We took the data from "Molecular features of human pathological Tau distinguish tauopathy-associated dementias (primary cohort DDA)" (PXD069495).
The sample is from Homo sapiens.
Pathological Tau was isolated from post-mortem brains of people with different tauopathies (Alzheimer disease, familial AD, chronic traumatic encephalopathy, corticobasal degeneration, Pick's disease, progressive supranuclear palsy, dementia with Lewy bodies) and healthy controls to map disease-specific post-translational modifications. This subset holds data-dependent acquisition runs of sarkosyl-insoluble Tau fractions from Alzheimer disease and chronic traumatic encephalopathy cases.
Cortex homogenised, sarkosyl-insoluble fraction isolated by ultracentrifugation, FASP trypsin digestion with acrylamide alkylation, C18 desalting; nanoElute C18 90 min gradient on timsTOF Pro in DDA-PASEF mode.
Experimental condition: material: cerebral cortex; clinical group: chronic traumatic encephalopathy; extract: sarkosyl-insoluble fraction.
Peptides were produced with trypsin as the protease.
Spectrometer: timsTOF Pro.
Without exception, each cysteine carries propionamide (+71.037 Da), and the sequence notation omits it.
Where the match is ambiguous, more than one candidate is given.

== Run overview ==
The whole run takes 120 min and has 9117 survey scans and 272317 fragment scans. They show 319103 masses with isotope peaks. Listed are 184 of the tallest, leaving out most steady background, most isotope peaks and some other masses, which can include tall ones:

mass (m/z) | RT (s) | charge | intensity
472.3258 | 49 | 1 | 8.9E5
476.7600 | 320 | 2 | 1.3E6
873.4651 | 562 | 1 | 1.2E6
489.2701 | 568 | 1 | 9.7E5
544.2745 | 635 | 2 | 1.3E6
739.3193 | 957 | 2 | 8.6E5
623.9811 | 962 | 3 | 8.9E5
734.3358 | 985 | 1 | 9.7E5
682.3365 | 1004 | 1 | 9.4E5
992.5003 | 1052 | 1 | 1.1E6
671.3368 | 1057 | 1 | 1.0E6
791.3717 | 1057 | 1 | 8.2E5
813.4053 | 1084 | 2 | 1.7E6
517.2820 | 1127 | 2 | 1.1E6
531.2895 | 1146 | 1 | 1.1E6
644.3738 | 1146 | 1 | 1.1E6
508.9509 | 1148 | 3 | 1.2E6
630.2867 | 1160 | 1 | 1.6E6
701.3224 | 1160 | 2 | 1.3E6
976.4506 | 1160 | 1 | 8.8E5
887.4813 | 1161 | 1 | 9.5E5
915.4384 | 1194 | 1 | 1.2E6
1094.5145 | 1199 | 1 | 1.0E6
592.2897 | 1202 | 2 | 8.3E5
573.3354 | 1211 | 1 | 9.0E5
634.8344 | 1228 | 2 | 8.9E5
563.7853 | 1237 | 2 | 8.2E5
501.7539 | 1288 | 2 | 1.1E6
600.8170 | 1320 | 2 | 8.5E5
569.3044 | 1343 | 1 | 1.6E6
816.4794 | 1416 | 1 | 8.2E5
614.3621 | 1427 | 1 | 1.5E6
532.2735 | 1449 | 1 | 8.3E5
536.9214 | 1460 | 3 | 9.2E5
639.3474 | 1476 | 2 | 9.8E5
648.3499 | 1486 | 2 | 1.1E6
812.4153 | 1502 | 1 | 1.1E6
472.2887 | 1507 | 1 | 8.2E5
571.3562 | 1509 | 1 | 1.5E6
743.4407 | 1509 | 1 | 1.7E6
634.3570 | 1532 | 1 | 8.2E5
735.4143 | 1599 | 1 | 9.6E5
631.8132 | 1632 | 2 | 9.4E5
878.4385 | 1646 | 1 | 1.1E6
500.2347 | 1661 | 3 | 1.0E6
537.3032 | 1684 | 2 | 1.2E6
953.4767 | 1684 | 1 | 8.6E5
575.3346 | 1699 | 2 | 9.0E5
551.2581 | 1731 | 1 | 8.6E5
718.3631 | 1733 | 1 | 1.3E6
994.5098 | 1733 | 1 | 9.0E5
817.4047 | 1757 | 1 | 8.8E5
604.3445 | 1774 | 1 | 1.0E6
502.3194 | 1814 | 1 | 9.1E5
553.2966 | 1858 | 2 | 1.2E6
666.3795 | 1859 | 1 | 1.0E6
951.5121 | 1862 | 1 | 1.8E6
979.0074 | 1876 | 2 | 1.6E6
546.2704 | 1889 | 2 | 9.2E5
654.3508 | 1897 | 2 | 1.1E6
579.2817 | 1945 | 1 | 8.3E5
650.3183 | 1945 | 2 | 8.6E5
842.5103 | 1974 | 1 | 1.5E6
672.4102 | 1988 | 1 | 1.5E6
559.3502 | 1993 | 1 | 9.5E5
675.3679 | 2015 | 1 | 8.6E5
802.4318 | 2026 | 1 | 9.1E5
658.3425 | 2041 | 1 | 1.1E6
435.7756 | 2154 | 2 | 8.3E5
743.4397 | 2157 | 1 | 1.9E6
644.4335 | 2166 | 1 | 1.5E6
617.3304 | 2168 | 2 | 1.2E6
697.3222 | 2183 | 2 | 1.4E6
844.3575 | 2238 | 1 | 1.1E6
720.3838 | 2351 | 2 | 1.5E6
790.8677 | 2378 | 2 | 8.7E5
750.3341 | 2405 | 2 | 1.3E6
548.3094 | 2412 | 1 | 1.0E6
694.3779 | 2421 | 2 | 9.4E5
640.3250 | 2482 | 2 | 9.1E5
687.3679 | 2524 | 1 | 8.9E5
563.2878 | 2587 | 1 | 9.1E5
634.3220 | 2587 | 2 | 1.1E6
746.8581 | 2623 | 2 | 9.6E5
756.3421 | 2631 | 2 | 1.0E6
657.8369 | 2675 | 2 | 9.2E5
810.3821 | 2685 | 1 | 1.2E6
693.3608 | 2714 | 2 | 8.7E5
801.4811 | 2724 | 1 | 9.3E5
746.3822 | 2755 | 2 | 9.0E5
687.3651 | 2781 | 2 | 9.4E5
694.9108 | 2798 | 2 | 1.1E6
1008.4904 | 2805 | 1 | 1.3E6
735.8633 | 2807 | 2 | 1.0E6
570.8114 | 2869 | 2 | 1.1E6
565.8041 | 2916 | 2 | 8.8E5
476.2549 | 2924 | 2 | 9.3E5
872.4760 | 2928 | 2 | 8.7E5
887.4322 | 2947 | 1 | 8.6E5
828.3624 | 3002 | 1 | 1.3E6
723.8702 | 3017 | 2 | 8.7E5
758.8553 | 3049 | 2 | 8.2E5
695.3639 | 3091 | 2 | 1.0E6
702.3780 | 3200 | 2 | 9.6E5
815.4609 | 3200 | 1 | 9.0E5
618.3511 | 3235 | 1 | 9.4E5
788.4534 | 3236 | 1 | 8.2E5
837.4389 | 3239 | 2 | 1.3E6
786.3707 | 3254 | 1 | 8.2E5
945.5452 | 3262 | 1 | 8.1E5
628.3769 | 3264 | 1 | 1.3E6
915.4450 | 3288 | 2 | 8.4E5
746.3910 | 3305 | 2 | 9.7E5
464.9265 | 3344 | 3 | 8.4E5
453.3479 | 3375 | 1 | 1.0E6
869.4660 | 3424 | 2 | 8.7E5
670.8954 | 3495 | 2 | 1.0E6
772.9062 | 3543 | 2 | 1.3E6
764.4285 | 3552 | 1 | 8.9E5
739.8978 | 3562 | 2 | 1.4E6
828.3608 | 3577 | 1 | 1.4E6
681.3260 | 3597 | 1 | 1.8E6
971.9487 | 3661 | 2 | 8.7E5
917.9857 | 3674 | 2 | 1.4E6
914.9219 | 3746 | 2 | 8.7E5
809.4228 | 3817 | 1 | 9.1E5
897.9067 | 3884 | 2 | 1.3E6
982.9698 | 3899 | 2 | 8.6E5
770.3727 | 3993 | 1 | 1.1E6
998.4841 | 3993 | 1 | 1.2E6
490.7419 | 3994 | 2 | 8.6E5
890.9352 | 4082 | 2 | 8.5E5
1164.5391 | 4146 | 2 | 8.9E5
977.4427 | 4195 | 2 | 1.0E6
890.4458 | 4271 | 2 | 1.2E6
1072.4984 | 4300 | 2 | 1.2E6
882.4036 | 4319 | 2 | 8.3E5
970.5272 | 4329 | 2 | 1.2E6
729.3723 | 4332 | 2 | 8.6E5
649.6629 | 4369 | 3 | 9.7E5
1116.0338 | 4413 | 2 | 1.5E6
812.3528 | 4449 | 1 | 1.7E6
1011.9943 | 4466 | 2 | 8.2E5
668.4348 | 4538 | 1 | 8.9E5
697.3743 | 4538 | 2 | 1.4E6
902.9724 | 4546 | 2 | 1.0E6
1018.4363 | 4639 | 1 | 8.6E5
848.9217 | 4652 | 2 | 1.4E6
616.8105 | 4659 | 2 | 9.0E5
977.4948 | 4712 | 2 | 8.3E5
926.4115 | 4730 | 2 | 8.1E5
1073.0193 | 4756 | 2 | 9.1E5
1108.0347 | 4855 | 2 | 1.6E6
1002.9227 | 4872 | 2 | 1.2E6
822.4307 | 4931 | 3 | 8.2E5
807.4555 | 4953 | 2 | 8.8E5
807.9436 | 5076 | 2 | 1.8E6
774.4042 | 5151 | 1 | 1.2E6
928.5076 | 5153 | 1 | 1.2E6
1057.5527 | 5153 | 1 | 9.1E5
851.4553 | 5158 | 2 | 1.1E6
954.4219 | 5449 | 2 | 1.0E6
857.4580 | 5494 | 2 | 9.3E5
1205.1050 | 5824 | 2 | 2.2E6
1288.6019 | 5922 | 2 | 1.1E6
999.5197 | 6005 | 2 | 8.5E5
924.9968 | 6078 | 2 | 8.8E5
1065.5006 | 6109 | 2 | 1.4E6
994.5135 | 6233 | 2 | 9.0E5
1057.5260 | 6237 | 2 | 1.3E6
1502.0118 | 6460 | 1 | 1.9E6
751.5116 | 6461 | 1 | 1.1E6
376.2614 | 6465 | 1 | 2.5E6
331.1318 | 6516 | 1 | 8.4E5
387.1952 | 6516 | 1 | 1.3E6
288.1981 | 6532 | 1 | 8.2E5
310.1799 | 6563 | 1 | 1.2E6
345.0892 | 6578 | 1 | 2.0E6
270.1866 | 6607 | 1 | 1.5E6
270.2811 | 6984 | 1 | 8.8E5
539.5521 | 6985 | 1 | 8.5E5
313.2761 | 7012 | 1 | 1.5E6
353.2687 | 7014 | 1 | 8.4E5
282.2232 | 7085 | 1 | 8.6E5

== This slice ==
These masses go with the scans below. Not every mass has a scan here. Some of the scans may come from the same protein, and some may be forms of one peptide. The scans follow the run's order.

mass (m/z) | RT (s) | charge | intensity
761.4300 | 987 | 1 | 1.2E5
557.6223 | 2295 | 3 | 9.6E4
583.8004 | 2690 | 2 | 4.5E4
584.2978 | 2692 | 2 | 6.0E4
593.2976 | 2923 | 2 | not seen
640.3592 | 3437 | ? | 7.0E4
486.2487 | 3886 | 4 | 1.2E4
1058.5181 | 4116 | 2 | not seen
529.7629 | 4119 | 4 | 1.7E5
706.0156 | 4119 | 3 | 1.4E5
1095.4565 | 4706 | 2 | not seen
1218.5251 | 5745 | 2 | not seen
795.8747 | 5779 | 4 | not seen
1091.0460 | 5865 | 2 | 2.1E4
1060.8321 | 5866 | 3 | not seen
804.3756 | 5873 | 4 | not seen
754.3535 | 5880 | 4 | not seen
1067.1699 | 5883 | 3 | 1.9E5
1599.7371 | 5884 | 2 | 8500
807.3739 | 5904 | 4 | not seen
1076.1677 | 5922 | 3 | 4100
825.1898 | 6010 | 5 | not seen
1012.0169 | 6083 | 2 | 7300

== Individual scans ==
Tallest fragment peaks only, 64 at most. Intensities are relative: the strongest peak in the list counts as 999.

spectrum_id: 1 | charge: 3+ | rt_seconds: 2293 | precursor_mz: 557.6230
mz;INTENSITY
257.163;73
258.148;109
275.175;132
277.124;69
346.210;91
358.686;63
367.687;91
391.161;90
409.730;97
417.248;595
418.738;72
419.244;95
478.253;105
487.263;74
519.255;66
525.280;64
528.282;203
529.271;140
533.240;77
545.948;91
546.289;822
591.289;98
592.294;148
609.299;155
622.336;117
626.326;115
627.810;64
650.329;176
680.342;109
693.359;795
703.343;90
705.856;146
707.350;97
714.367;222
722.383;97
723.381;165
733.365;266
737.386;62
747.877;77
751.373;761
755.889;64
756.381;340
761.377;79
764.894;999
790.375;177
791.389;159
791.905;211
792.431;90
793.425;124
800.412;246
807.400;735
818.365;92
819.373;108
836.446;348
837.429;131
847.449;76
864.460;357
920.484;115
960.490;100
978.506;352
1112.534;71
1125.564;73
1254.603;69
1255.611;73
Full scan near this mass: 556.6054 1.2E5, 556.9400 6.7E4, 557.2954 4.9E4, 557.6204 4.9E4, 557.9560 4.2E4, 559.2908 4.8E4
Matched peaks:
* 275.175 = y2 +QK
* 346.210 = y3 +A
* 417.248 = y4 +A
* 546.289 = y5 +E
* 693.359 = y6 +F
* 807.400 = y7 +N
* 920.484 = y8 +L
* 714.367 = y12²⁺
* 764.894 = y13²⁺ +T
* 800.412 = y14²⁺ +A
* 487.263 = b5
* 650.329 = b6 +Y
* 751.373 = b7 +T
* 864.460 = b8 +L
* 978.506 = b9 +N
* 1125.564 = b10 +F
* 1254.603 = b11 +E
* 627.810 = b11²⁺
* 257.163 = y2-H2O
* 258.148 = y2-NH3
* 528.282 = y5-H2O
* 529.271 = y5-NH3
* 790.375 = y7-NH3
* 705.856 = y12-NH3²⁺
* 755.889 = y13-H2O²⁺
* 756.381 = y13-NH3²⁺
* 791.905 = y14-NH3²⁺
* 733.365 = b7-H2O
* 960.490 = b9-H2O
* 622.336 = a6
* 723.381 = a7
* 391.161 = internal-NFE
* 1255.611 = b11 iso1
Peptide call: AATSRYTLNFEAAQK
Chance of being right: 99%

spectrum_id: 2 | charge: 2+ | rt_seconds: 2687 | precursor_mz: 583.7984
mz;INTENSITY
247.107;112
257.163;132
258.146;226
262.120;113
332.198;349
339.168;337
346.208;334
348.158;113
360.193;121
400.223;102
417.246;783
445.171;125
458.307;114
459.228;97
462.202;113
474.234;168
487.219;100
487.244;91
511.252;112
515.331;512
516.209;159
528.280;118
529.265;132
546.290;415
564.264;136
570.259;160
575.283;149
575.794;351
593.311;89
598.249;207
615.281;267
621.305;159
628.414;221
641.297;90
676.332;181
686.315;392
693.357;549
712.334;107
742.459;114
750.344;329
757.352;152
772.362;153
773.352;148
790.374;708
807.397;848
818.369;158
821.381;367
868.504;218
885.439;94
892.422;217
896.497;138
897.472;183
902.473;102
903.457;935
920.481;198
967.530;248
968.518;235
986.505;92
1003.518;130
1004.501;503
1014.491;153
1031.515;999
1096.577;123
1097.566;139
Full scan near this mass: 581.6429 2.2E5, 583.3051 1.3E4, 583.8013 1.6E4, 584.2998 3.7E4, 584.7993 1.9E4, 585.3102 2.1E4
Relative to scan 1, this peptide measures about 504.26 Da lighter. Shared peaks include scan 1's y3, y4, y5, y6, y7 and y8. Shifted by that mass: that scan's b7 to 247.107 (b2 here), b8 to 360.193 (b3 here), b9 to 474.234 (b4 here), b10 to 621.305 (b5 here), b11 to 750.344 (b6 here).
Matched peaks:
* 346.208 = y3 +AQK
* 417.246 = y4 +A
* 546.290 = y5 +E
* 693.357 = y6 +F
* 807.397 = y7 +N
* 920.481 = y8 +L
* 1003.518 = y9 +T(-18.01)
* 247.107 = b2 +YT(-18.01)
* 360.193 = b3 +L
* 474.234 = b4 +N
* 621.305 = b5 +F
* 750.344 = b6 +E
* 821.381 = b7 +A
* 892.422 = b8 +A
* 257.163 = y2-H2O
* 258.146 = y2-NH3
* 400.223 = y4-NH3
* 528.280 = y5-H2O
* 529.265 = y5-NH3
* 676.332 = y6-NH3
* 790.374 = y7-NH3
* 902.473 = y8-H2O
* 903.457 = y8-NH3
* 986.505 = y9-NH3
* 332.198 = a3
* 593.311 = a5
* 575.283 = precursor-NH3²⁺
* 262.120 = internal-NF
* 348.158 = internal-FEA
* 462.202 = internal-NFEA
Peptide call: YT(-18.01)LNFEAAQK
Chance of being right: 90%

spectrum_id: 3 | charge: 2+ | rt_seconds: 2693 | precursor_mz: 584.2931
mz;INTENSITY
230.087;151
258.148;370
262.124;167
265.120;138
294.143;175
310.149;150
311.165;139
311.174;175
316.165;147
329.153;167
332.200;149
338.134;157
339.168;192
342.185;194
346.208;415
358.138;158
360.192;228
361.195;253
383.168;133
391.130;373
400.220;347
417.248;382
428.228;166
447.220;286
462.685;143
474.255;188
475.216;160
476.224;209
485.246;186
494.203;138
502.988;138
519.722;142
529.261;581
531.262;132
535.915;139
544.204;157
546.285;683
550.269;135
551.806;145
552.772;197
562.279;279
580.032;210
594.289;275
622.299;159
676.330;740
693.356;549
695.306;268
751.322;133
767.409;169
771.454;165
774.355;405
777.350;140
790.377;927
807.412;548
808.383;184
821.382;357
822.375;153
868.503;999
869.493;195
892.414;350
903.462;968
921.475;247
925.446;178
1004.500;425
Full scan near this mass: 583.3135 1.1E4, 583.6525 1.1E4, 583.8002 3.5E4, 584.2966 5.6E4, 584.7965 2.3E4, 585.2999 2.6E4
Against scan 2, the neutral mass is about 0.99 Da heavier. Shared peaks include scan 2's y3, y4, y5 and y6. Shifted by that mass: that scan's b4 to 475.216, b5 to 622.299, b6 to 751.322, b7 to 822.375, y9 to 1004.500.
Matched peaks:
* 346.208 = y3 +AQK
* 417.248 = y4 +A
* 546.285 = y5 +E
* 693.356 = y6 +F
* 790.377 = y7 +N(-17.03)
* 903.462 = y8 +L
* 1004.500 = y9 +T
* 265.120 = b2 +YT
* 475.216 = b4 +LN(-17.03)
* 622.299 = b5 +F
* 751.322 = b6 +E
* 822.375 = b7 +A
* 258.148 = y2-NH3
* 400.220 = y4-NH3
* 529.261 = y5-NH3
* 676.330 = y6-NH3
* 360.192 = b3-H2O
* 594.289 = a5
Peptide call: YTLN(-17.03)FEAAQK
Chance of being right: 70%

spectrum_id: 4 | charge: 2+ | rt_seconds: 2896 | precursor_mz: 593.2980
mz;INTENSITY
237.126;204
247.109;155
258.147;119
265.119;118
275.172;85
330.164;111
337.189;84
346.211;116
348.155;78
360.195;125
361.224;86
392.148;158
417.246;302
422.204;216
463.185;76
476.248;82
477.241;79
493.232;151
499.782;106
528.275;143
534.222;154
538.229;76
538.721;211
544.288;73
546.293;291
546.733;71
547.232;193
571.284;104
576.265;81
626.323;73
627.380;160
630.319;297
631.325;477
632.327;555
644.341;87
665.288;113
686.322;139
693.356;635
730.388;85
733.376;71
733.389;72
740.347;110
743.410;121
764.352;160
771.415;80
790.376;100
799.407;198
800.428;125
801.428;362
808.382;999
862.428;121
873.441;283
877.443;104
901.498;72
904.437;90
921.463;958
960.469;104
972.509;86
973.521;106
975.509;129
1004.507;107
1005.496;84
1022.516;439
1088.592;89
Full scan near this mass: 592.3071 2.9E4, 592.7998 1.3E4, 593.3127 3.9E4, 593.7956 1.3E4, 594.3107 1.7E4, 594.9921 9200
Relative to scan 2, the neutral mass is about 19.00 Da heavier. Shared peaks include scan 2's y3, y4, y5 and y6. Moved by the same mass: scan 2's b4 to 493.232, y9 to 1022.516.
Matched peaks:
* 275.172 = y2 +QK
* 346.211 = y3 +A
* 417.246 = y4 +A
* 546.293 = y5 +E
* 693.356 = y6 +F
* 808.382 = y7 +N(+0.98)
* 921.463 = y8 +L
* 1022.516 = y9 +T
* 265.119 = b2 +YT
* 493.232 = b4 +LN(+0.98)
* 258.147 = y2-NH3
* 528.275 = y5-H2O
* 790.376 = y7-H2O
* 904.437 = y8-NH3
* 1004.507 = y9-H2O
* 1005.496 = y9-NH3
* 247.109 = b2-H2O
* 360.195 = b3-H2O
* 237.126 = a2
* 330.164 = internal-TLN(+0.98)
* 348.155 = internal-FEA
* 392.148 = internal-N(+0.98)FE
* 463.185 = internal-N(+0.98)FEA
Peptide call: YTLN(+0.98)FEAAQK
Chance of being right: 99%

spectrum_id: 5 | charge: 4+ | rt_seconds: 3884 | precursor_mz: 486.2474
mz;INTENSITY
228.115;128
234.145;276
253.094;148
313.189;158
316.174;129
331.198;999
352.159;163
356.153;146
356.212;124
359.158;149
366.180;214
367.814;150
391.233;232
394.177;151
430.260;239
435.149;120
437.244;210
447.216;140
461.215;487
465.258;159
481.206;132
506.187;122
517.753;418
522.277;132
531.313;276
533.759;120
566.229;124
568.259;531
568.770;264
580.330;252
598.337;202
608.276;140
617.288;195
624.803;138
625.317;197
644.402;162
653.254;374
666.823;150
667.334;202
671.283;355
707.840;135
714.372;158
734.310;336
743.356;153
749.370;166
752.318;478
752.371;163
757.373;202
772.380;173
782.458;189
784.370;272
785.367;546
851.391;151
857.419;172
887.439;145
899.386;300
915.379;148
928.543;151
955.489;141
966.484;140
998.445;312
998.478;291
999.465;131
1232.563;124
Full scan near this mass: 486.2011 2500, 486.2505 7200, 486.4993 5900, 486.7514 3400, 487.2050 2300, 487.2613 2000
Matched peaks:
* 234.145 = y2 +SK
* 331.198 = y3 +P
* 430.260 = y4 +V
* 531.313 = y5 +T
* 644.402 = y6 +L
* 391.233 = y7²⁺ +H
* 928.543 = y8 +F
* 714.372 = y13²⁺
* 522.277 = y14³⁺ +H
* 915.379 = b8
* 313.189 = y3-H2O
* 352.159 = internal-VDH
* 366.180 = internal-DHL
* 481.206 = internal-DHLD
Peptide call: YVDHLDGDVFHLTVPSK
Chance of being right: 99%

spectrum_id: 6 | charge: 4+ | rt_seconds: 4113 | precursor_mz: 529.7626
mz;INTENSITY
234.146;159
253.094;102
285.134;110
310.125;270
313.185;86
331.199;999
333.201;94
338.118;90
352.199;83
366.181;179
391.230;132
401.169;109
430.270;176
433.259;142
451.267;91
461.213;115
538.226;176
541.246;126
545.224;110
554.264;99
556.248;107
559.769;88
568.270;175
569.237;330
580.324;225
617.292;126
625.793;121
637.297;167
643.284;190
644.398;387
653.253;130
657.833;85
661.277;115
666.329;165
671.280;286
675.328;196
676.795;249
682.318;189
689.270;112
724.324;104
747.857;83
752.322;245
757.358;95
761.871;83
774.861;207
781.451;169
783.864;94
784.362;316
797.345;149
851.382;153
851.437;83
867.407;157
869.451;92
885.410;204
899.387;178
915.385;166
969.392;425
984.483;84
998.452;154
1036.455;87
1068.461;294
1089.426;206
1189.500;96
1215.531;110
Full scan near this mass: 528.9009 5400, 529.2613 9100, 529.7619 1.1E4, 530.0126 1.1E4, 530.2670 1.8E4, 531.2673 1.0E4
Against scan 5, the neutral mass is about 174.06 Da heavier. The peaks in common include scan 5's y2, y3, y4, y6 and y7²⁺. Moved by the same mass: scan 5's b8 to 1089.426 (b9 here).
Matched peaks:
* 234.146 = y2 +SK
* 331.199 = y3 +P
* 430.270 = y4 +V
* 644.398 = y6 +LT
* 781.451 = y7 +H
* 391.230 = y7²⁺
* 657.833 = y12²⁺
* 338.118 = b2 +CY
* 689.270 = b5 +VDH
* 1089.426 = b9
* 545.224 = b9²⁺
* 313.185 = y3-H2O
* 899.387 = b7-H2O
* 784.362 = b13-H2O²⁺
* 310.125 = a2
* 661.277 = a5
* 352.199 = internal-HLT
* 401.169 = internal-LDGD
* 451.267 = internal-HLTV
Peptide call: CYVDHLDGDVFHLTVPSK
Chance of being right: 99%

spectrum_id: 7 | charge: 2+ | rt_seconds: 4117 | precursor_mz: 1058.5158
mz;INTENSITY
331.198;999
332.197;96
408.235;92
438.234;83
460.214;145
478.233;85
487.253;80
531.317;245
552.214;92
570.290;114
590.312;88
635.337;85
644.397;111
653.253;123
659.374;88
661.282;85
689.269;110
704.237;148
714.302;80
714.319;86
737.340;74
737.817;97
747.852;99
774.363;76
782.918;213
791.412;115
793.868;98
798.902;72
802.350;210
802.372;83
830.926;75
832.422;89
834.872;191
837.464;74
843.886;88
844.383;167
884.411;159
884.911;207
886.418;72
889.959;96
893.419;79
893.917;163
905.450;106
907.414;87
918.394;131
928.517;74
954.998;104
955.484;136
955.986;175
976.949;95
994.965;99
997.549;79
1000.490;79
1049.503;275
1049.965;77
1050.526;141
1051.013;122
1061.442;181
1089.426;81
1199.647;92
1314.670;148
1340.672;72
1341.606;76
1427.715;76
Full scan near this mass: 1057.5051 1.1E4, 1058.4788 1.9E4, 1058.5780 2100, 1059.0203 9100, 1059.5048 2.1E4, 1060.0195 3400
Same neutral mass as scan 6, in a different charge state and at about the same time. Shared peaks include that scan's b5, b9, y3 and y6.
Matched peaks:
* 331.198 = y3 +PSK
* 531.317 = y5 +TV
* 644.397 = y6 +L
* 928.517 = y8 +FH
* 1199.647 = y11 +GDV
* 1314.670 = y12 +D
* 782.918 = y14²⁺ +HL
* 889.959 = y16²⁺ +VD
* 552.214 = b4
* 689.269 = b5 +H
* 802.350 = b6 +L
* 1089.426 = b9 +DGD
* 843.886 = b14²⁺
* 893.419 = b15²⁺ +V
* 834.872 = b14-H2O²⁺
* 884.411 = b15-H2O²⁺
* 661.282 = a5
* 774.363 = a6
* 1061.442 = a9
* 1049.503 = precursor-H2O²⁺
* 844.383 = b14²⁺ iso1
* 884.911 = b15-H2O²⁺ iso1
* 893.917 = b15²⁺ iso1
Peptide call: CYVDHLDGDVFHLTVPSK
Chance of being right: 99%

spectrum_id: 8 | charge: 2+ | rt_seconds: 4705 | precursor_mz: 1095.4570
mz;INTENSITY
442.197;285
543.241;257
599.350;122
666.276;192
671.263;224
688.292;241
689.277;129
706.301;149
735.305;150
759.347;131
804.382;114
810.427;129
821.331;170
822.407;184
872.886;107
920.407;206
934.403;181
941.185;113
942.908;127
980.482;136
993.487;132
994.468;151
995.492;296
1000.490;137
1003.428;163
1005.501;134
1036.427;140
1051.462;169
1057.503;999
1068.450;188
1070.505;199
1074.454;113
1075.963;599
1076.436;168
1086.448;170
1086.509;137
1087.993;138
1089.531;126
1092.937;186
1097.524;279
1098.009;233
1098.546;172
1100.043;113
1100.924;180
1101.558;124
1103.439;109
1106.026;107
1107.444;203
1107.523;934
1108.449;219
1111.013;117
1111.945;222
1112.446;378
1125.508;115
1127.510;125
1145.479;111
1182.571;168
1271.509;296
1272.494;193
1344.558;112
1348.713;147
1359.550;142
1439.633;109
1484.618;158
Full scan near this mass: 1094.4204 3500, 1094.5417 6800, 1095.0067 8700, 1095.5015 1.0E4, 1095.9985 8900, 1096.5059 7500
Matched peaks:
* 671.263 = y6
* 1107.444 = y9 +CYV
* 1484.618 = y12 +DVY
* 1003.428 = y16²⁺
* 442.197 = b4
* 543.241 = b5 +T
* 706.301 = b6 +Y
* 821.331 = b7 +D
* 920.407 = b8 +V
* 942.908 = b15²⁺
* 688.292 = b6-H2O
* 689.277 = b6-NH3
* 934.403 = b15-NH3²⁺
* 1086.448 = precursor-H2O²⁺
* 1108.449 = y9 iso1
Peptide call: SPQETYDVYCYVDHLDGD
Chance of being right: 99%

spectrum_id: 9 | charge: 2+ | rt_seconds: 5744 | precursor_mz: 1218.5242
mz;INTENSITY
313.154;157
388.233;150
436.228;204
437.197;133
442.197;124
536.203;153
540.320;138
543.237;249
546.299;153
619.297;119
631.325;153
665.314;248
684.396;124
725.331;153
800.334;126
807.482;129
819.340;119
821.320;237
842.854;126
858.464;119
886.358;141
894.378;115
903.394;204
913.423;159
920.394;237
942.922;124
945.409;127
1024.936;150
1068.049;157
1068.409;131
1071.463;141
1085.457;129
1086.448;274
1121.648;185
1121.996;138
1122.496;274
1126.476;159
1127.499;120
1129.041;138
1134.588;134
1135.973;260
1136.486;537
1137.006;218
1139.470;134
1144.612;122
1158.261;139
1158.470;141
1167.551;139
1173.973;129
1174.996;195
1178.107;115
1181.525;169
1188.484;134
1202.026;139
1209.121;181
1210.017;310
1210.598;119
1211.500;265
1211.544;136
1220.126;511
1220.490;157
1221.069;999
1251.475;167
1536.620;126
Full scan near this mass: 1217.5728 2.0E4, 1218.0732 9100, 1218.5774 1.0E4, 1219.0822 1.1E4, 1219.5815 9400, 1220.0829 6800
Relative to scan 8, this peptide measures about 246.13 Da heavier. The peaks in common include that scan's b4, b5, b7, b8 and b15²⁺. Moved by the same mass, divided by the ion's charge: that scan's y16²⁺ to 1126.476 (y18²⁺ here).
Matched peaks:
* 437.197 = y4
* 665.314 = y6 +LD
* 1126.476 = y18²⁺
* 1174.996 = y19²⁺ +P
* 313.154 = b3 +SPQ
* 442.197 = b4 +E
* 543.237 = b5 +T
* 821.320 = b7 +YD
* 920.394 = b8 +V
* 886.358 = b14²⁺
* 942.922 = b15²⁺ +L
* 1086.448 = b18²⁺ +DGD
* 1135.973 = b19²⁺ +V
* 1210.017 = precursor-NH3²⁺
Peptide call: SPQETYDVYCYVDHLDGDVF
Chance of being right: 99%

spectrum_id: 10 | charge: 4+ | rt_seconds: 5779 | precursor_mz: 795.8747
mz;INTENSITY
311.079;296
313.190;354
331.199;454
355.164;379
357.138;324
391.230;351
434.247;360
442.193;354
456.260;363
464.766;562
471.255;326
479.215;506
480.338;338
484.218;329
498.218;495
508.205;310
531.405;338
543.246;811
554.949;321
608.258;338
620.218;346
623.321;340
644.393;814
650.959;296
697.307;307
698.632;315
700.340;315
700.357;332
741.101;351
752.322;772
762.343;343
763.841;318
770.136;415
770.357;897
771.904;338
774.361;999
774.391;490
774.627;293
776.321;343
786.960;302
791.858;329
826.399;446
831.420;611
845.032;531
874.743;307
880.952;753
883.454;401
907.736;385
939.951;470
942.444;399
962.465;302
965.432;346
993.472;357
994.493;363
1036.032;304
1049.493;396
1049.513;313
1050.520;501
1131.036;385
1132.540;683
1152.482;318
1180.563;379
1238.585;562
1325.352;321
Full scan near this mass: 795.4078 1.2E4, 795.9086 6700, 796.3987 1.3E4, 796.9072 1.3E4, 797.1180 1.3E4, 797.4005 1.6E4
Matched peaks:
* 331.199 = y3 +PSK
* 644.393 = y6 +LTV
* 391.230 = y7²⁺ +H
* 464.766 = y8²⁺ +F
* 831.420 = y15²⁺
* 880.952 = y16²⁺ +V
* 962.465 = y17²⁺ +Y
* 1049.513 = y18²⁺ +C
* 1131.036 = y19²⁺ +Y
* 1180.563 = y20²⁺ +V
* 442.193 = b4
* 543.246 = b5 +T
* 313.190 = y3-H2O
* 456.260 = y8-NH3²⁺
* 774.391 = y14-NH3²⁺
* 479.215 = internal-TYDV
Peptide call: SPQETYDVYCYVD(-18.01)HLDGDVFHLTVPSK
Chance of being right: 10%
Alternative assignments: SPQETYDVYCYVDHLDGD(-18.01)VFHLTVPSK [10%]; SPQETYDVYCYVDHLD(-18.01)GDVFHLTVPSK [10%]
The fragments leave the site open.

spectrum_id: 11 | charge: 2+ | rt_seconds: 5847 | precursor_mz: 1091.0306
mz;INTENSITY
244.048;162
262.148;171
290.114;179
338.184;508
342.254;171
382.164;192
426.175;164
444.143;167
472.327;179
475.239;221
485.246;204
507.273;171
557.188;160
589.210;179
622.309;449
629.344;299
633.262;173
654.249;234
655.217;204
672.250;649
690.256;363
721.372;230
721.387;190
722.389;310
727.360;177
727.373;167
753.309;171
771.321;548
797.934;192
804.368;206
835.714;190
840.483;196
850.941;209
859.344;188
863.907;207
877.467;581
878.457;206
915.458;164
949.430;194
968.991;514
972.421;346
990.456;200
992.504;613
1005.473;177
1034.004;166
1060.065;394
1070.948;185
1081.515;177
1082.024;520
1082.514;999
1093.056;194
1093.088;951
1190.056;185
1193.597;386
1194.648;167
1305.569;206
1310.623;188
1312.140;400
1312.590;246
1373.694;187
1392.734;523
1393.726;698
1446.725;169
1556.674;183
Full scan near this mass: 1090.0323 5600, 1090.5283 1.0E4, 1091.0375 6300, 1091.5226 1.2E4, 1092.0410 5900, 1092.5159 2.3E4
Matched peaks:
* 338.184 = y2 +YR
* 475.239 = y3 +H
* 622.309 = y4 +F
* 721.372 = y5 +V
* 877.467 = y7 +GV
* 992.504 = y8 +D
* 1392.734 = y12
* 968.991 = y17²⁺
* 589.210 = b5
* 690.256 = b6 +T
* 672.250 = b6-H2O
* 771.321 = b7-H2O
* 859.344 = b8-NH3
* 972.421 = b9-NH3
* 1082.024 = precursor-H2O²⁺
* 1082.514 = precursor-NH3²⁺
* 1393.726 = y12 iso1
Peptide call: EDTQDTVSLTVDGVVFHYR
Chance of being right: 99%

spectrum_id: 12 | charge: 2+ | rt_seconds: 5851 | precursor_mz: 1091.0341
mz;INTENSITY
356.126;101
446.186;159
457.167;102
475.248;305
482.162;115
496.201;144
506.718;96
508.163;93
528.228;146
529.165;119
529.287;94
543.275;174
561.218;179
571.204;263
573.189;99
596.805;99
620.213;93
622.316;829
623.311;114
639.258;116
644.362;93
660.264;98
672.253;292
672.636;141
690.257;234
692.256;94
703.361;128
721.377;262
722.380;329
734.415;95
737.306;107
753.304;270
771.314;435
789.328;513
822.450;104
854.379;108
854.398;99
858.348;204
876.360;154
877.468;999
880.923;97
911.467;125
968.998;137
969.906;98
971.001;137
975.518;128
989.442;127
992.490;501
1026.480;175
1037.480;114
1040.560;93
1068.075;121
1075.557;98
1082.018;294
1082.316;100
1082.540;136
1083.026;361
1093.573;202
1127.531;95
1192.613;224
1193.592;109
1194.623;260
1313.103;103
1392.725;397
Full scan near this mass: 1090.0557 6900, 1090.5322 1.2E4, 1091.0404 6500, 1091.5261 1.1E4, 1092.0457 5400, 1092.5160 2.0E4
Same precursor as scan 11 and at about the same time. Recurring here: that scan's b6, y3, y4, y5, y7, y8, y12 and y17²⁺.
Matched peaks:
* 475.248 = y3 +HYR
* 622.316 = y4 +F
* 721.377 = y5 +V
* 877.468 = y7 +GV
* 992.490 = y8 +D
* 1192.613 = y10 +TV
* 596.805 = y10²⁺
* 1392.725 = y12 +SL
* 968.998 = y17²⁺
* 690.257 = b6
* 789.328 = b7 +V
* 876.360 = b8 +S
* 989.442 = b9 +L
* 571.204 = b5-H2O
* 672.253 = b6-H2O
* 771.314 = b7-H2O
* 858.348 = b8-H2O
* 1082.018 = precursor-H2O²⁺
* 446.186 = internal-TQDT
Peptide call: EDTQDTVSLTVDGVVFHYR
Chance of being right: 99%

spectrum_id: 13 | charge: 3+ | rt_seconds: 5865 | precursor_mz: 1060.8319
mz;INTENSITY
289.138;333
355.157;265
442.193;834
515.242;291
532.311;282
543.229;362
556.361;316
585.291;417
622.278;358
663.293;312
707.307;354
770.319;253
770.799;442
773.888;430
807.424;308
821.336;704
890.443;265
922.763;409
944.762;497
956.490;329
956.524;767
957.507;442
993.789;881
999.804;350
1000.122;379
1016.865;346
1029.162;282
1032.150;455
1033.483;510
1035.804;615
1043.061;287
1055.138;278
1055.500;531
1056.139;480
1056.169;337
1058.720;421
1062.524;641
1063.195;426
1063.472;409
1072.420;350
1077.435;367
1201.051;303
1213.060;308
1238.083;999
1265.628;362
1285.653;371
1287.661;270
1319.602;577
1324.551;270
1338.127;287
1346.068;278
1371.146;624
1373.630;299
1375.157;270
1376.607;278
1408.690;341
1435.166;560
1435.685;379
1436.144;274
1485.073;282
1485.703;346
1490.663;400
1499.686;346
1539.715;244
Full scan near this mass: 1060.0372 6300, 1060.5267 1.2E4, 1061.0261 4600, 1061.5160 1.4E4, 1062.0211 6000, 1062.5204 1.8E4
Matched peaks: none
Peptide call: unassigned

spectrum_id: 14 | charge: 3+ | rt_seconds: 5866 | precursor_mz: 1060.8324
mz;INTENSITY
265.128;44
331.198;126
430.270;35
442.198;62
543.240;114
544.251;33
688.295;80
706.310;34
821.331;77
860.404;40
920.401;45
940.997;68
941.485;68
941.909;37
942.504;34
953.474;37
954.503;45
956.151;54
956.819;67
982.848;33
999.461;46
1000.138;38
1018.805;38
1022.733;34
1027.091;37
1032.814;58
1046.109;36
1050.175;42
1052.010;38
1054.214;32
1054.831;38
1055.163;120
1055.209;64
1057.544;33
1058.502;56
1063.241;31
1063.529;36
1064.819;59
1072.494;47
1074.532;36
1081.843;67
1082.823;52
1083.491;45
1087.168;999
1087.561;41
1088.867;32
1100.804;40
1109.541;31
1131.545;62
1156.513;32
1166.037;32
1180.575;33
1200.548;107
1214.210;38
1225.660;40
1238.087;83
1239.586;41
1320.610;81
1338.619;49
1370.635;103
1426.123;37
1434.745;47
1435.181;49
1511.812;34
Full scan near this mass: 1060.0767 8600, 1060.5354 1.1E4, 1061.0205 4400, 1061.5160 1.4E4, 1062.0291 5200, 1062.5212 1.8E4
Matched peaks:
* 331.198 = y3 +PSK
* 430.270 = y4 +V
* 1180.575 = y20²⁺
* 1238.087 = y21²⁺ +D
* 999.461 = y25³⁺
* 442.198 = b4
* 543.240 = b5 +T
* 706.310 = b6 +Y
* 821.331 = b7 +D
* 920.401 = b8 +V
* 953.474 = y17-H2O²⁺
* 688.295 = b6-H2O
* 1054.831 = precursor-H2O³⁺
* 1055.163 = precursor-NH3³⁺
Peptide call: SPQETYDVYCYVDHLDGDVFHLT(-18.01)VPSK
Chance of being right: 10%
Alternative assignments: SPQETYDVYCYVDHLD(-18.01)GDVFHLTVPSK [10%]; SPQETYDVYCYVDHLDGD(-18.01)VFHLTVPSK [10%]; SPQETYDVYCYVD(-18.01)HLDGDVFHLTVPSK [10%]
The fragments leave the site open.

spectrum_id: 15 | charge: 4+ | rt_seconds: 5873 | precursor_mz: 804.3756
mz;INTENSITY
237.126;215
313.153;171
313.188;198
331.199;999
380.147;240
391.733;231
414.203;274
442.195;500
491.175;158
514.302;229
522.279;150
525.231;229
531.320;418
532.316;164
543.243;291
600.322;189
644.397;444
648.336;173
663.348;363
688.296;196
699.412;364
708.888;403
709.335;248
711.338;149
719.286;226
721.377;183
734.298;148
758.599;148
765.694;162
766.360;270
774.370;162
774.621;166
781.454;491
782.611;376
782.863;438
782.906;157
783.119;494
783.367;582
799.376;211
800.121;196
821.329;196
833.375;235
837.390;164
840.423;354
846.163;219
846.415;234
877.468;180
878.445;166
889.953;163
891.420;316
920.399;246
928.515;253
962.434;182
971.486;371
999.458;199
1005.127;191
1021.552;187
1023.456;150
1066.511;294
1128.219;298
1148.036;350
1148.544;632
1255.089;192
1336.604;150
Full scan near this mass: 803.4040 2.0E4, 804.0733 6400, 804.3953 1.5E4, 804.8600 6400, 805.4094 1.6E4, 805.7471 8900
Matched peaks: none
Peptide call: unknown

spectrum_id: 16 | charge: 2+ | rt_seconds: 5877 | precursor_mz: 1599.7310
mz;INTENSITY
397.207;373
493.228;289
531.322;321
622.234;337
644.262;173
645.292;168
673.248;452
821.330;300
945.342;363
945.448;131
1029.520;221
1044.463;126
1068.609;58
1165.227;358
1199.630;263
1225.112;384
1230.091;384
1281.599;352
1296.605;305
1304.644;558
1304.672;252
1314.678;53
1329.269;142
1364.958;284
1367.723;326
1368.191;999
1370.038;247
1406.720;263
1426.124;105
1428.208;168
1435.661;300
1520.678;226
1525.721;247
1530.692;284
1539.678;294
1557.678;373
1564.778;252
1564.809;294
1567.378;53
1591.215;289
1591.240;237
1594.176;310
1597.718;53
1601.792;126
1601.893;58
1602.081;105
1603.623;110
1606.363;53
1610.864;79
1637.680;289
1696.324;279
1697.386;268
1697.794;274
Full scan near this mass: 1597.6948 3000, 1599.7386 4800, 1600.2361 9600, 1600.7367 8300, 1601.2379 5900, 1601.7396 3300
Compared with scan 7, this peptide measures about 1082.43 Da heavier. Shared peaks include scan 7's y5, y11 and y12.
Matched peaks:
* 531.322 = y5
* 1199.630 = y11
* 1314.678 = y12 +D
* 1564.809 = y14 +HL
* 821.330 = b7
* 1426.124 = b24-NH3²⁺
* 1591.215 = precursor-NH3²⁺
Peptide call: SPQETYDVYCYVDHLDGDVFHLTVPSK
Chance of being right: 60%

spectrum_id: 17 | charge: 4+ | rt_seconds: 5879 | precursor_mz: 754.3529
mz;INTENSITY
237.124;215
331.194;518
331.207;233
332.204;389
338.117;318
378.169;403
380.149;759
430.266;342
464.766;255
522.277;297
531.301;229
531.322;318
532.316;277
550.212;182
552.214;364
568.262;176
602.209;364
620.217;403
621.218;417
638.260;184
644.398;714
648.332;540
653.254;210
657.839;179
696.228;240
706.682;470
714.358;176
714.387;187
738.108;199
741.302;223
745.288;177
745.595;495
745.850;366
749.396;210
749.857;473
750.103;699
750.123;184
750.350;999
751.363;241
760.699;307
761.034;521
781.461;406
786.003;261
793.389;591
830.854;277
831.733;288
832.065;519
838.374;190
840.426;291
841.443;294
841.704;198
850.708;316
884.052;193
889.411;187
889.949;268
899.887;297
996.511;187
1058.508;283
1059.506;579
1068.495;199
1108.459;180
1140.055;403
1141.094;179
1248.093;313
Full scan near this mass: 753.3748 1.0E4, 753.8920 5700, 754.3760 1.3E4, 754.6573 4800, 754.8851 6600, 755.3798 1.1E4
Relative to scan 6, this peptide measures about 898.36 Da heavier. Shared peaks include that scan's y3, y4, y6, y7 and y12²⁺. Moved by the same mass, divided by the ion's charge: that scan's y7²⁺ to 840.426 (y15²⁺ here).
Matched peaks:
* 331.194 = y3 +PSK
* 430.266 = y4 +V
* 531.322 = y5 +T
* 644.398 = y6 +L
* 781.461 = y7 +H
* 464.766 = y8²⁺ +F
* 657.839 = y12²⁺
* 714.387 = y13²⁺ +L
* 522.277 = y14³⁺ +H
* 840.426 = y15²⁺ +D
* 889.949 = y16²⁺ +V
* 1058.508 = y18²⁺ +CY
* 1140.055 = y19²⁺ +Y
* 793.389 = y20³⁺ +V
* 831.733 = y21³⁺ +D
* 620.217 = b5-NH3
* 1108.459 = b18-H2O²⁺
* 749.857 = precursor-H2O⁴⁺
* 750.103 = precursor-NH3⁴⁺
* 378.169 = internal-YDV
* 380.149 = internal-TYD
* 552.214 = internal-DVYC
* 750.350 = precursor-NH3⁴⁺ iso1
* 832.065 = y21³⁺ iso1
Peptide call: QETYDVYCYVDHLDGDVFHLTVPSK
Chance of being right: 99%

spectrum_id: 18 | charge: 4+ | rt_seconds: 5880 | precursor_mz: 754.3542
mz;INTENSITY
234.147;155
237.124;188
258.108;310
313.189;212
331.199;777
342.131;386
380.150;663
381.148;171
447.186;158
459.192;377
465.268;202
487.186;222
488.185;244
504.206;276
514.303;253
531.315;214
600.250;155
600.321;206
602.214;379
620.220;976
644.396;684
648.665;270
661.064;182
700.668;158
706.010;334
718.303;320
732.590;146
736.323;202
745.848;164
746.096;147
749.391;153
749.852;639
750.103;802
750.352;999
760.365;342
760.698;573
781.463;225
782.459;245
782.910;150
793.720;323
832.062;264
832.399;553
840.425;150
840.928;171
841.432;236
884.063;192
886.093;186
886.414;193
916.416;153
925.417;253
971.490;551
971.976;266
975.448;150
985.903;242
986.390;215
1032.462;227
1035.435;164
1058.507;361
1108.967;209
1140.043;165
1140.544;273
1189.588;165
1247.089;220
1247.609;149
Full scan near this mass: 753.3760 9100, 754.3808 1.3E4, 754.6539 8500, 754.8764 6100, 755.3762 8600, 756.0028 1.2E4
The same precursor as scan 17 and at about the same time. Shared peaks include scan 17's y3, y5, y6, y7, y15²⁺, y18²⁺ and y19²⁺.
Matched peaks:
* 234.147 = y2 +SK
* 331.199 = y3 +P
* 531.315 = y5 +TV
* 644.396 = y6 +L
* 781.463 = y7 +H
* 514.303 = y9²⁺ +VF
* 600.321 = y11²⁺ +GD
* 782.910 = y14²⁺ +HLD
* 840.425 = y15²⁺ +D
* 971.490 = y17²⁺ +YV
* 1058.507 = y18²⁺ +C
* 706.010 = y18³⁺
* 1140.043 = y19²⁺ +Y
* 760.365 = y19³⁺
* 1189.588 = y20²⁺ +V
* 1247.089 = y21²⁺ +D
* 886.093 = y22³⁺ +Y
* 258.108 = b2 +QE
* 736.323 = b6
* 313.189 = y3-H2O
* 342.131 = b3-NH3
* 504.206 = b4-H2O
* 620.220 = b5-NH3
* 718.303 = b6-H2O
* 985.903 = b16-NH3²⁺
* 1035.435 = b17-NH3²⁺
* 1108.967 = b18-NH3²⁺
* 749.852 = precursor-H2O⁴⁺
* 750.103 = precursor-NH3⁴⁺
* 600.250 = internal-VYCY
* 750.352 = precursor-NH3⁴⁺ iso1
* 760.698 = y19³⁺ iso1
* 840.928 = y15²⁺ iso1
* 841.432 = y15²⁺ iso2
* 1140.544 = y19²⁺ iso1
Peptide call: QETYDVYCYVDHLDGDVFHLTVPSK
Chance of being right: 99%

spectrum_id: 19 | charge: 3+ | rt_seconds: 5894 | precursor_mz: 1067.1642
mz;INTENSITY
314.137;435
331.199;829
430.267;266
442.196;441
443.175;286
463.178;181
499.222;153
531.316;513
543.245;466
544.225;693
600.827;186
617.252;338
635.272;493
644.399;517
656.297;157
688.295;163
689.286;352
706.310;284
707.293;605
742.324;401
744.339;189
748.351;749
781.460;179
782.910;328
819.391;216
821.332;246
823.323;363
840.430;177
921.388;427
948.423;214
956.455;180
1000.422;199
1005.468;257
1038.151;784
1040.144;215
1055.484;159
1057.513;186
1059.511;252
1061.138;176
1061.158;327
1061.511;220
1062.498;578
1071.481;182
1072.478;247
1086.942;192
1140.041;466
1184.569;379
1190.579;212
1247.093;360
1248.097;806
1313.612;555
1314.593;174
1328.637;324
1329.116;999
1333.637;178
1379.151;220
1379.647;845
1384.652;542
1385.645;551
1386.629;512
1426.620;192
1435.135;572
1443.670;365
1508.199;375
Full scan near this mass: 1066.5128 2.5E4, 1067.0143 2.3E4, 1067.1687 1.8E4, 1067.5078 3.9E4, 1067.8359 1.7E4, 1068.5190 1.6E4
Matched peaks:
* 331.199 = y3 +PSK
* 430.267 = y4 +V
* 531.316 = y5 +T
* 644.399 = y6 +L
* 781.460 = y7 +H
* 782.910 = y14²⁺
* 840.430 = y15²⁺ +D
* 1140.041 = y19²⁺
* 1247.093 = y21²⁺ +DV
* 1328.637 = y22²⁺ +Y
* 1379.151 = y23²⁺ +T
* 1443.670 = y24²⁺ +E
* 1005.468 = y25³⁺ +Q
* 442.196 = b4
* 543.245 = b5 +T
* 706.310 = b6 +Y
* 821.332 = b7 +D
* 1000.422 = b16²⁺
* 688.295 = b6-H2O
* 689.286 = b6-NH3
* 1061.158 = precursor-NH3³⁺
* 1379.647 = y23²⁺ iso1
Peptide call: SPQETYDVYCYVDHLDGDVFHLTVPSK at M+1
Chance of being right: 45%
Alternative assignments: SPQ(+0.98)ETYDVYCYVDHLDGDVFHLTVPSK [40%]
Deamidation and a 13C precursor both add about 1 Da.

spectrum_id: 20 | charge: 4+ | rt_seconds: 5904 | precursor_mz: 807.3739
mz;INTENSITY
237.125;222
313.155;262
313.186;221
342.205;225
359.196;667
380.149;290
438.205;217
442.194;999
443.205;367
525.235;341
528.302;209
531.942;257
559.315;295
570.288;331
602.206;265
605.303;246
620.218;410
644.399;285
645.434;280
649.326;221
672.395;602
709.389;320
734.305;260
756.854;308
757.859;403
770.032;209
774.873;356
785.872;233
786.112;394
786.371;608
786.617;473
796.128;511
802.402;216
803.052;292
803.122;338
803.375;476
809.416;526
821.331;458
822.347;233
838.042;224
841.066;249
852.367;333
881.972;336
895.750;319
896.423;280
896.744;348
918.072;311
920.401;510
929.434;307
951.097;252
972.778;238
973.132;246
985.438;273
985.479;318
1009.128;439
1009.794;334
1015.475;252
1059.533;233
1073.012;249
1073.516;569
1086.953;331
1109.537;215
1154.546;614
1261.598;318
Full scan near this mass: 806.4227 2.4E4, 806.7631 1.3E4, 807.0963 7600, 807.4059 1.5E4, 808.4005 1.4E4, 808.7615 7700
Matched peaks:
* 359.196 = y3 +PS(+27.99)K
* 559.315 = y5 +TV
* 672.395 = y6 +L
* 528.302 = y9²⁺ +VFH
* 985.479 = y17²⁺
* 841.066 = y21³⁺
* 313.155 = b3 +SPQ
* 442.194 = b4 +E
* 821.331 = b7 +TYD
* 920.401 = b8 +V
* 852.367 = b21³⁺
* 525.235 = b5-H2O
* 803.122 = precursor-NH3⁴⁺
* 380.149 = internal-TYD
* 734.305 = internal-PQETYD
* 803.375 = precursor-NH3⁴⁺ iso1
Peptide call: SPQETYDVYCYVDHLDGDVFHLTVPS(+27.99)K
Chance of being right: 40%

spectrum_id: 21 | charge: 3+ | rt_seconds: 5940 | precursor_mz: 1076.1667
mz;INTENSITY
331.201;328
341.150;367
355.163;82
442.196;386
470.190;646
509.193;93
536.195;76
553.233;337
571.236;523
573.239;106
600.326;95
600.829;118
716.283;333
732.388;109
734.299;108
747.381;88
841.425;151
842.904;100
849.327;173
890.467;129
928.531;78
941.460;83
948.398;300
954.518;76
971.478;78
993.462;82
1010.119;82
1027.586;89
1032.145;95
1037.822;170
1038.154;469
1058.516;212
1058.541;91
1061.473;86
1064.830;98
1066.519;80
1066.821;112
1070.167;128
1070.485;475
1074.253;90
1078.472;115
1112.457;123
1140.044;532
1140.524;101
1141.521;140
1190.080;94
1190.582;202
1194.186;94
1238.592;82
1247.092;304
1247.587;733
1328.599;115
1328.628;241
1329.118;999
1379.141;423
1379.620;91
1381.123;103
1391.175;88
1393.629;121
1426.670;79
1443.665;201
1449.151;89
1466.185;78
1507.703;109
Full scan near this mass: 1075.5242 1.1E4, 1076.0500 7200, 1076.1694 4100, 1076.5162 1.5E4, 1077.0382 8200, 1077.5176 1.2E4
Against scan 18, the neutral mass is about 212.09 Da heavier. Recurring here: that scan's y3, y11²⁺, y17²⁺, y18²⁺, y19²⁺ and y21²⁺. Shifted by that mass: that scan's b2 to 470.190 (b4 here), b6 to 948.398 (b8 here).
Matched peaks:
* 331.201 = y3 +PSK
* 928.531 = y8
* 1027.586 = y9 +V
* 600.326 = y11²⁺ +GD
* 971.478 = y17²⁺
* 1058.516 = y18²⁺ +C
* 1140.044 = y19²⁺ +Y
* 1247.092 = y21²⁺ +DV
* 1328.628 = y22²⁺ +Y
* 1379.141 = y23²⁺ +T
* 1443.665 = y24²⁺ +E
* 1507.703 = y25²⁺ +Q
* 1037.822 = y26³⁺ +P
* 341.150 = b3 +(+27.99)-SPQ
* 470.190 = b4 +E
* 571.236 = b5 +T
* 734.299 = b6 +Y
* 849.327 = b7 +D
* 948.398 = b8 +V
* 1238.592 = y21-NH3²⁺
* 553.233 = b5-H2O
* 716.283 = b6-H2O
* 442.196 = a4
* 1070.167 = precursor-H2O³⁺
* 1070.485 = precursor-NH3³⁺
* 355.163 = internal-PQE
* 509.193 = internal-ETYD
* 600.829 = y11²⁺ iso1
* 1038.154 = y26³⁺ iso1
* 1247.587 = y21²⁺ iso1
Peptide call: (+27.99)-SPQETYDVYCYVDHLDGDVFHLTVPSK
Chance of being right: 90%

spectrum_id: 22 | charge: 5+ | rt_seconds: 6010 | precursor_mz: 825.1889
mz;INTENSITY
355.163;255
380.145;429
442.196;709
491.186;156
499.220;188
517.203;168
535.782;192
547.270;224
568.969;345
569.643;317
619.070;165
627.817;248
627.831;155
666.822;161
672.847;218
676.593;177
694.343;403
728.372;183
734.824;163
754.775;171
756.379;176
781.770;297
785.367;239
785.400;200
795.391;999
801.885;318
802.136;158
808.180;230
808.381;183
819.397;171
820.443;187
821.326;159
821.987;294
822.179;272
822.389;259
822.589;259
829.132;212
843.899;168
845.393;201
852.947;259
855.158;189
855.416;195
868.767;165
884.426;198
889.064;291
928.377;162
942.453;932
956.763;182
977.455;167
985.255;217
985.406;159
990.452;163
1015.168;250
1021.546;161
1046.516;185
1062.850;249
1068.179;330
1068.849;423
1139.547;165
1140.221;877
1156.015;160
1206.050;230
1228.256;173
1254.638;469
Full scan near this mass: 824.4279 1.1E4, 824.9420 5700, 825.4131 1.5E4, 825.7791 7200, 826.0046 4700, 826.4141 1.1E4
Matched peaks:
* 547.270 = y5
* 694.343 = y6 +F
* 795.391 = y7 +T
* 942.453 = y8 +F
* 535.782 = y9²⁺ +K
* 1254.638 = y11 +PS
* 627.817 = y11²⁺
* 852.947 = y15²⁺
* 568.969 = y15³⁺
* 1068.179 = y27³⁺
* 1139.547 = y29³⁺ +DV
* 442.196 = b4
* 821.326 = b7 +TYD
* 956.763 = b24³⁺
* 355.163 = internal-PQE
* 380.145 = internal-TYD
Peptide call: SPQETYDVYCYVDHLDGDVFHLTVPSKFTFEEAAK
Chance of being right: 90%

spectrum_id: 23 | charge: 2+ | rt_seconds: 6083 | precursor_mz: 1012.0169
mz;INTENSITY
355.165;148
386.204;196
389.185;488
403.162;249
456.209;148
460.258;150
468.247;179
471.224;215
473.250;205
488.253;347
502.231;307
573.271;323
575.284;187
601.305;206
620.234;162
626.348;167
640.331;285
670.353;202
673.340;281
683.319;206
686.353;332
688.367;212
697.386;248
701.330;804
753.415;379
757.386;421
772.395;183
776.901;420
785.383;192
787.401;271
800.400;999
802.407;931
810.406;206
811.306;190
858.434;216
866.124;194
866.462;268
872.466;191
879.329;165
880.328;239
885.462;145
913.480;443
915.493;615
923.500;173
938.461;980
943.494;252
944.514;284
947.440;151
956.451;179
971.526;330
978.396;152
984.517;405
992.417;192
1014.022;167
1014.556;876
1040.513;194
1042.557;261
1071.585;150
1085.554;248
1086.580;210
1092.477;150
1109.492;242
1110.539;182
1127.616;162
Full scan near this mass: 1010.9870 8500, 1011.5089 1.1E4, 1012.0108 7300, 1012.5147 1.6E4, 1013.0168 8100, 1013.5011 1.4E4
Matched peaks:
* 471.224 = y4
* 938.461 = y8
* 1110.539 = y10 +AT
* 573.271 = b5
* 701.330 = b7 +GA
* 800.400 = b8 +V
* 913.480 = b9 +I
* 984.517 = b10 +A
* 1085.554 = b11 +T
* 683.319 = b7-H2O
* 403.162 = internal-CLD
* 456.209 = internal-TPEQ
* 460.258 = internal-QLFA
* 468.247 = internal-PEQL
* 502.231 = internal-CLDV
* 686.353 = internal-PEQLFA
Peptide call: ACLDVGAVIATPEQLFAAY
Chance of being right: 90%

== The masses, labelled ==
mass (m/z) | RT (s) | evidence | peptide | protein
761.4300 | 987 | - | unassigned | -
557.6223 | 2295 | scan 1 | AATSRYTLNFEAAQK | VCAN
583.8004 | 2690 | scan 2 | YT(-18.01)LNFEAAQK | VCAN
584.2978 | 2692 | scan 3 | YTLN(-17.03)FEAAQK (uncertain) | VCAN, if the peptide is right
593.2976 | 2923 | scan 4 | YTLN(+0.98)FEAAQK | VCAN
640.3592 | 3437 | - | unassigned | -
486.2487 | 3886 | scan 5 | YVDHLDGDVFHLTVPSK | VCAN
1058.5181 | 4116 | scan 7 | CYVDHLDGDVFHLTVPSK | VCAN
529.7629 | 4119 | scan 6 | CYVDHLDGDVFHLTVPSK | VCAN
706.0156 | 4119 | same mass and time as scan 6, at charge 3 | CYVDHLDGDVFHLTVPSK | VCAN
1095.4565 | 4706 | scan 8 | SPQETYDVYCYVDHLDGD | VCAN
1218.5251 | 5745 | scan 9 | SPQETYDVYCYVDHLDGDVF | VCAN
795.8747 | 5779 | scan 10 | SPQETYDVYCYVD(-18.01)HLDGDVFHLTVPSK (only a guess) | VCAN, if the peptide is right
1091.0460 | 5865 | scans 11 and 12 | EDTQDTVSLTVDGVVFHYR | VCAN
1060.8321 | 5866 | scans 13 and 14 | SPQETYDVYCYVDHLDGDVFHLT(-18.01)VPSK (only a guess) | VCAN, if the peptide is right
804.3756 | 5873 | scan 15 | unassigned | -
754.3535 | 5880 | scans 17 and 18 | QETYDVYCYVDHLDGDVFHLTVPSK | VCAN
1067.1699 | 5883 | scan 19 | SPQETYDVYCYVDHLDGDVFHLTVPSK at M+1 (uncertain) | VCAN
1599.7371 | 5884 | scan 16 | SPQETYDVYCYVDHLDGDVFHLTVPSK (uncertain) | VCAN, if the peptide is right
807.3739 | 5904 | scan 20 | SPQETYDVYCYVDHLDGDVFHLTVPS(+27.99)K (only a guess) | VCAN, if the peptide is right
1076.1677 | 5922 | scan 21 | (+27.99)-SPQETYDVYCYVDHLDGDVFHLTVPSK | VCAN
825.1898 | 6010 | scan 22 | SPQETYDVYCYVDHLDGDVFHLTVPSKFTFEEAAK | VCAN
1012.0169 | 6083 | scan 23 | ACLDVGAVIATPEQLFAAY | VCAN

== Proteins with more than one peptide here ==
- Scans 1, 2, 4, 5, 6, 7, 8, 9, 11, 12, 17, 18, 19, 21, 22 and 23: 11 peptides of Versican core protein (VCAN, P13611). These scans cover residues 137-189 and 234-268 of its 3396 residues. Scans 3, 10, 14, 16 and 20 may belong here too.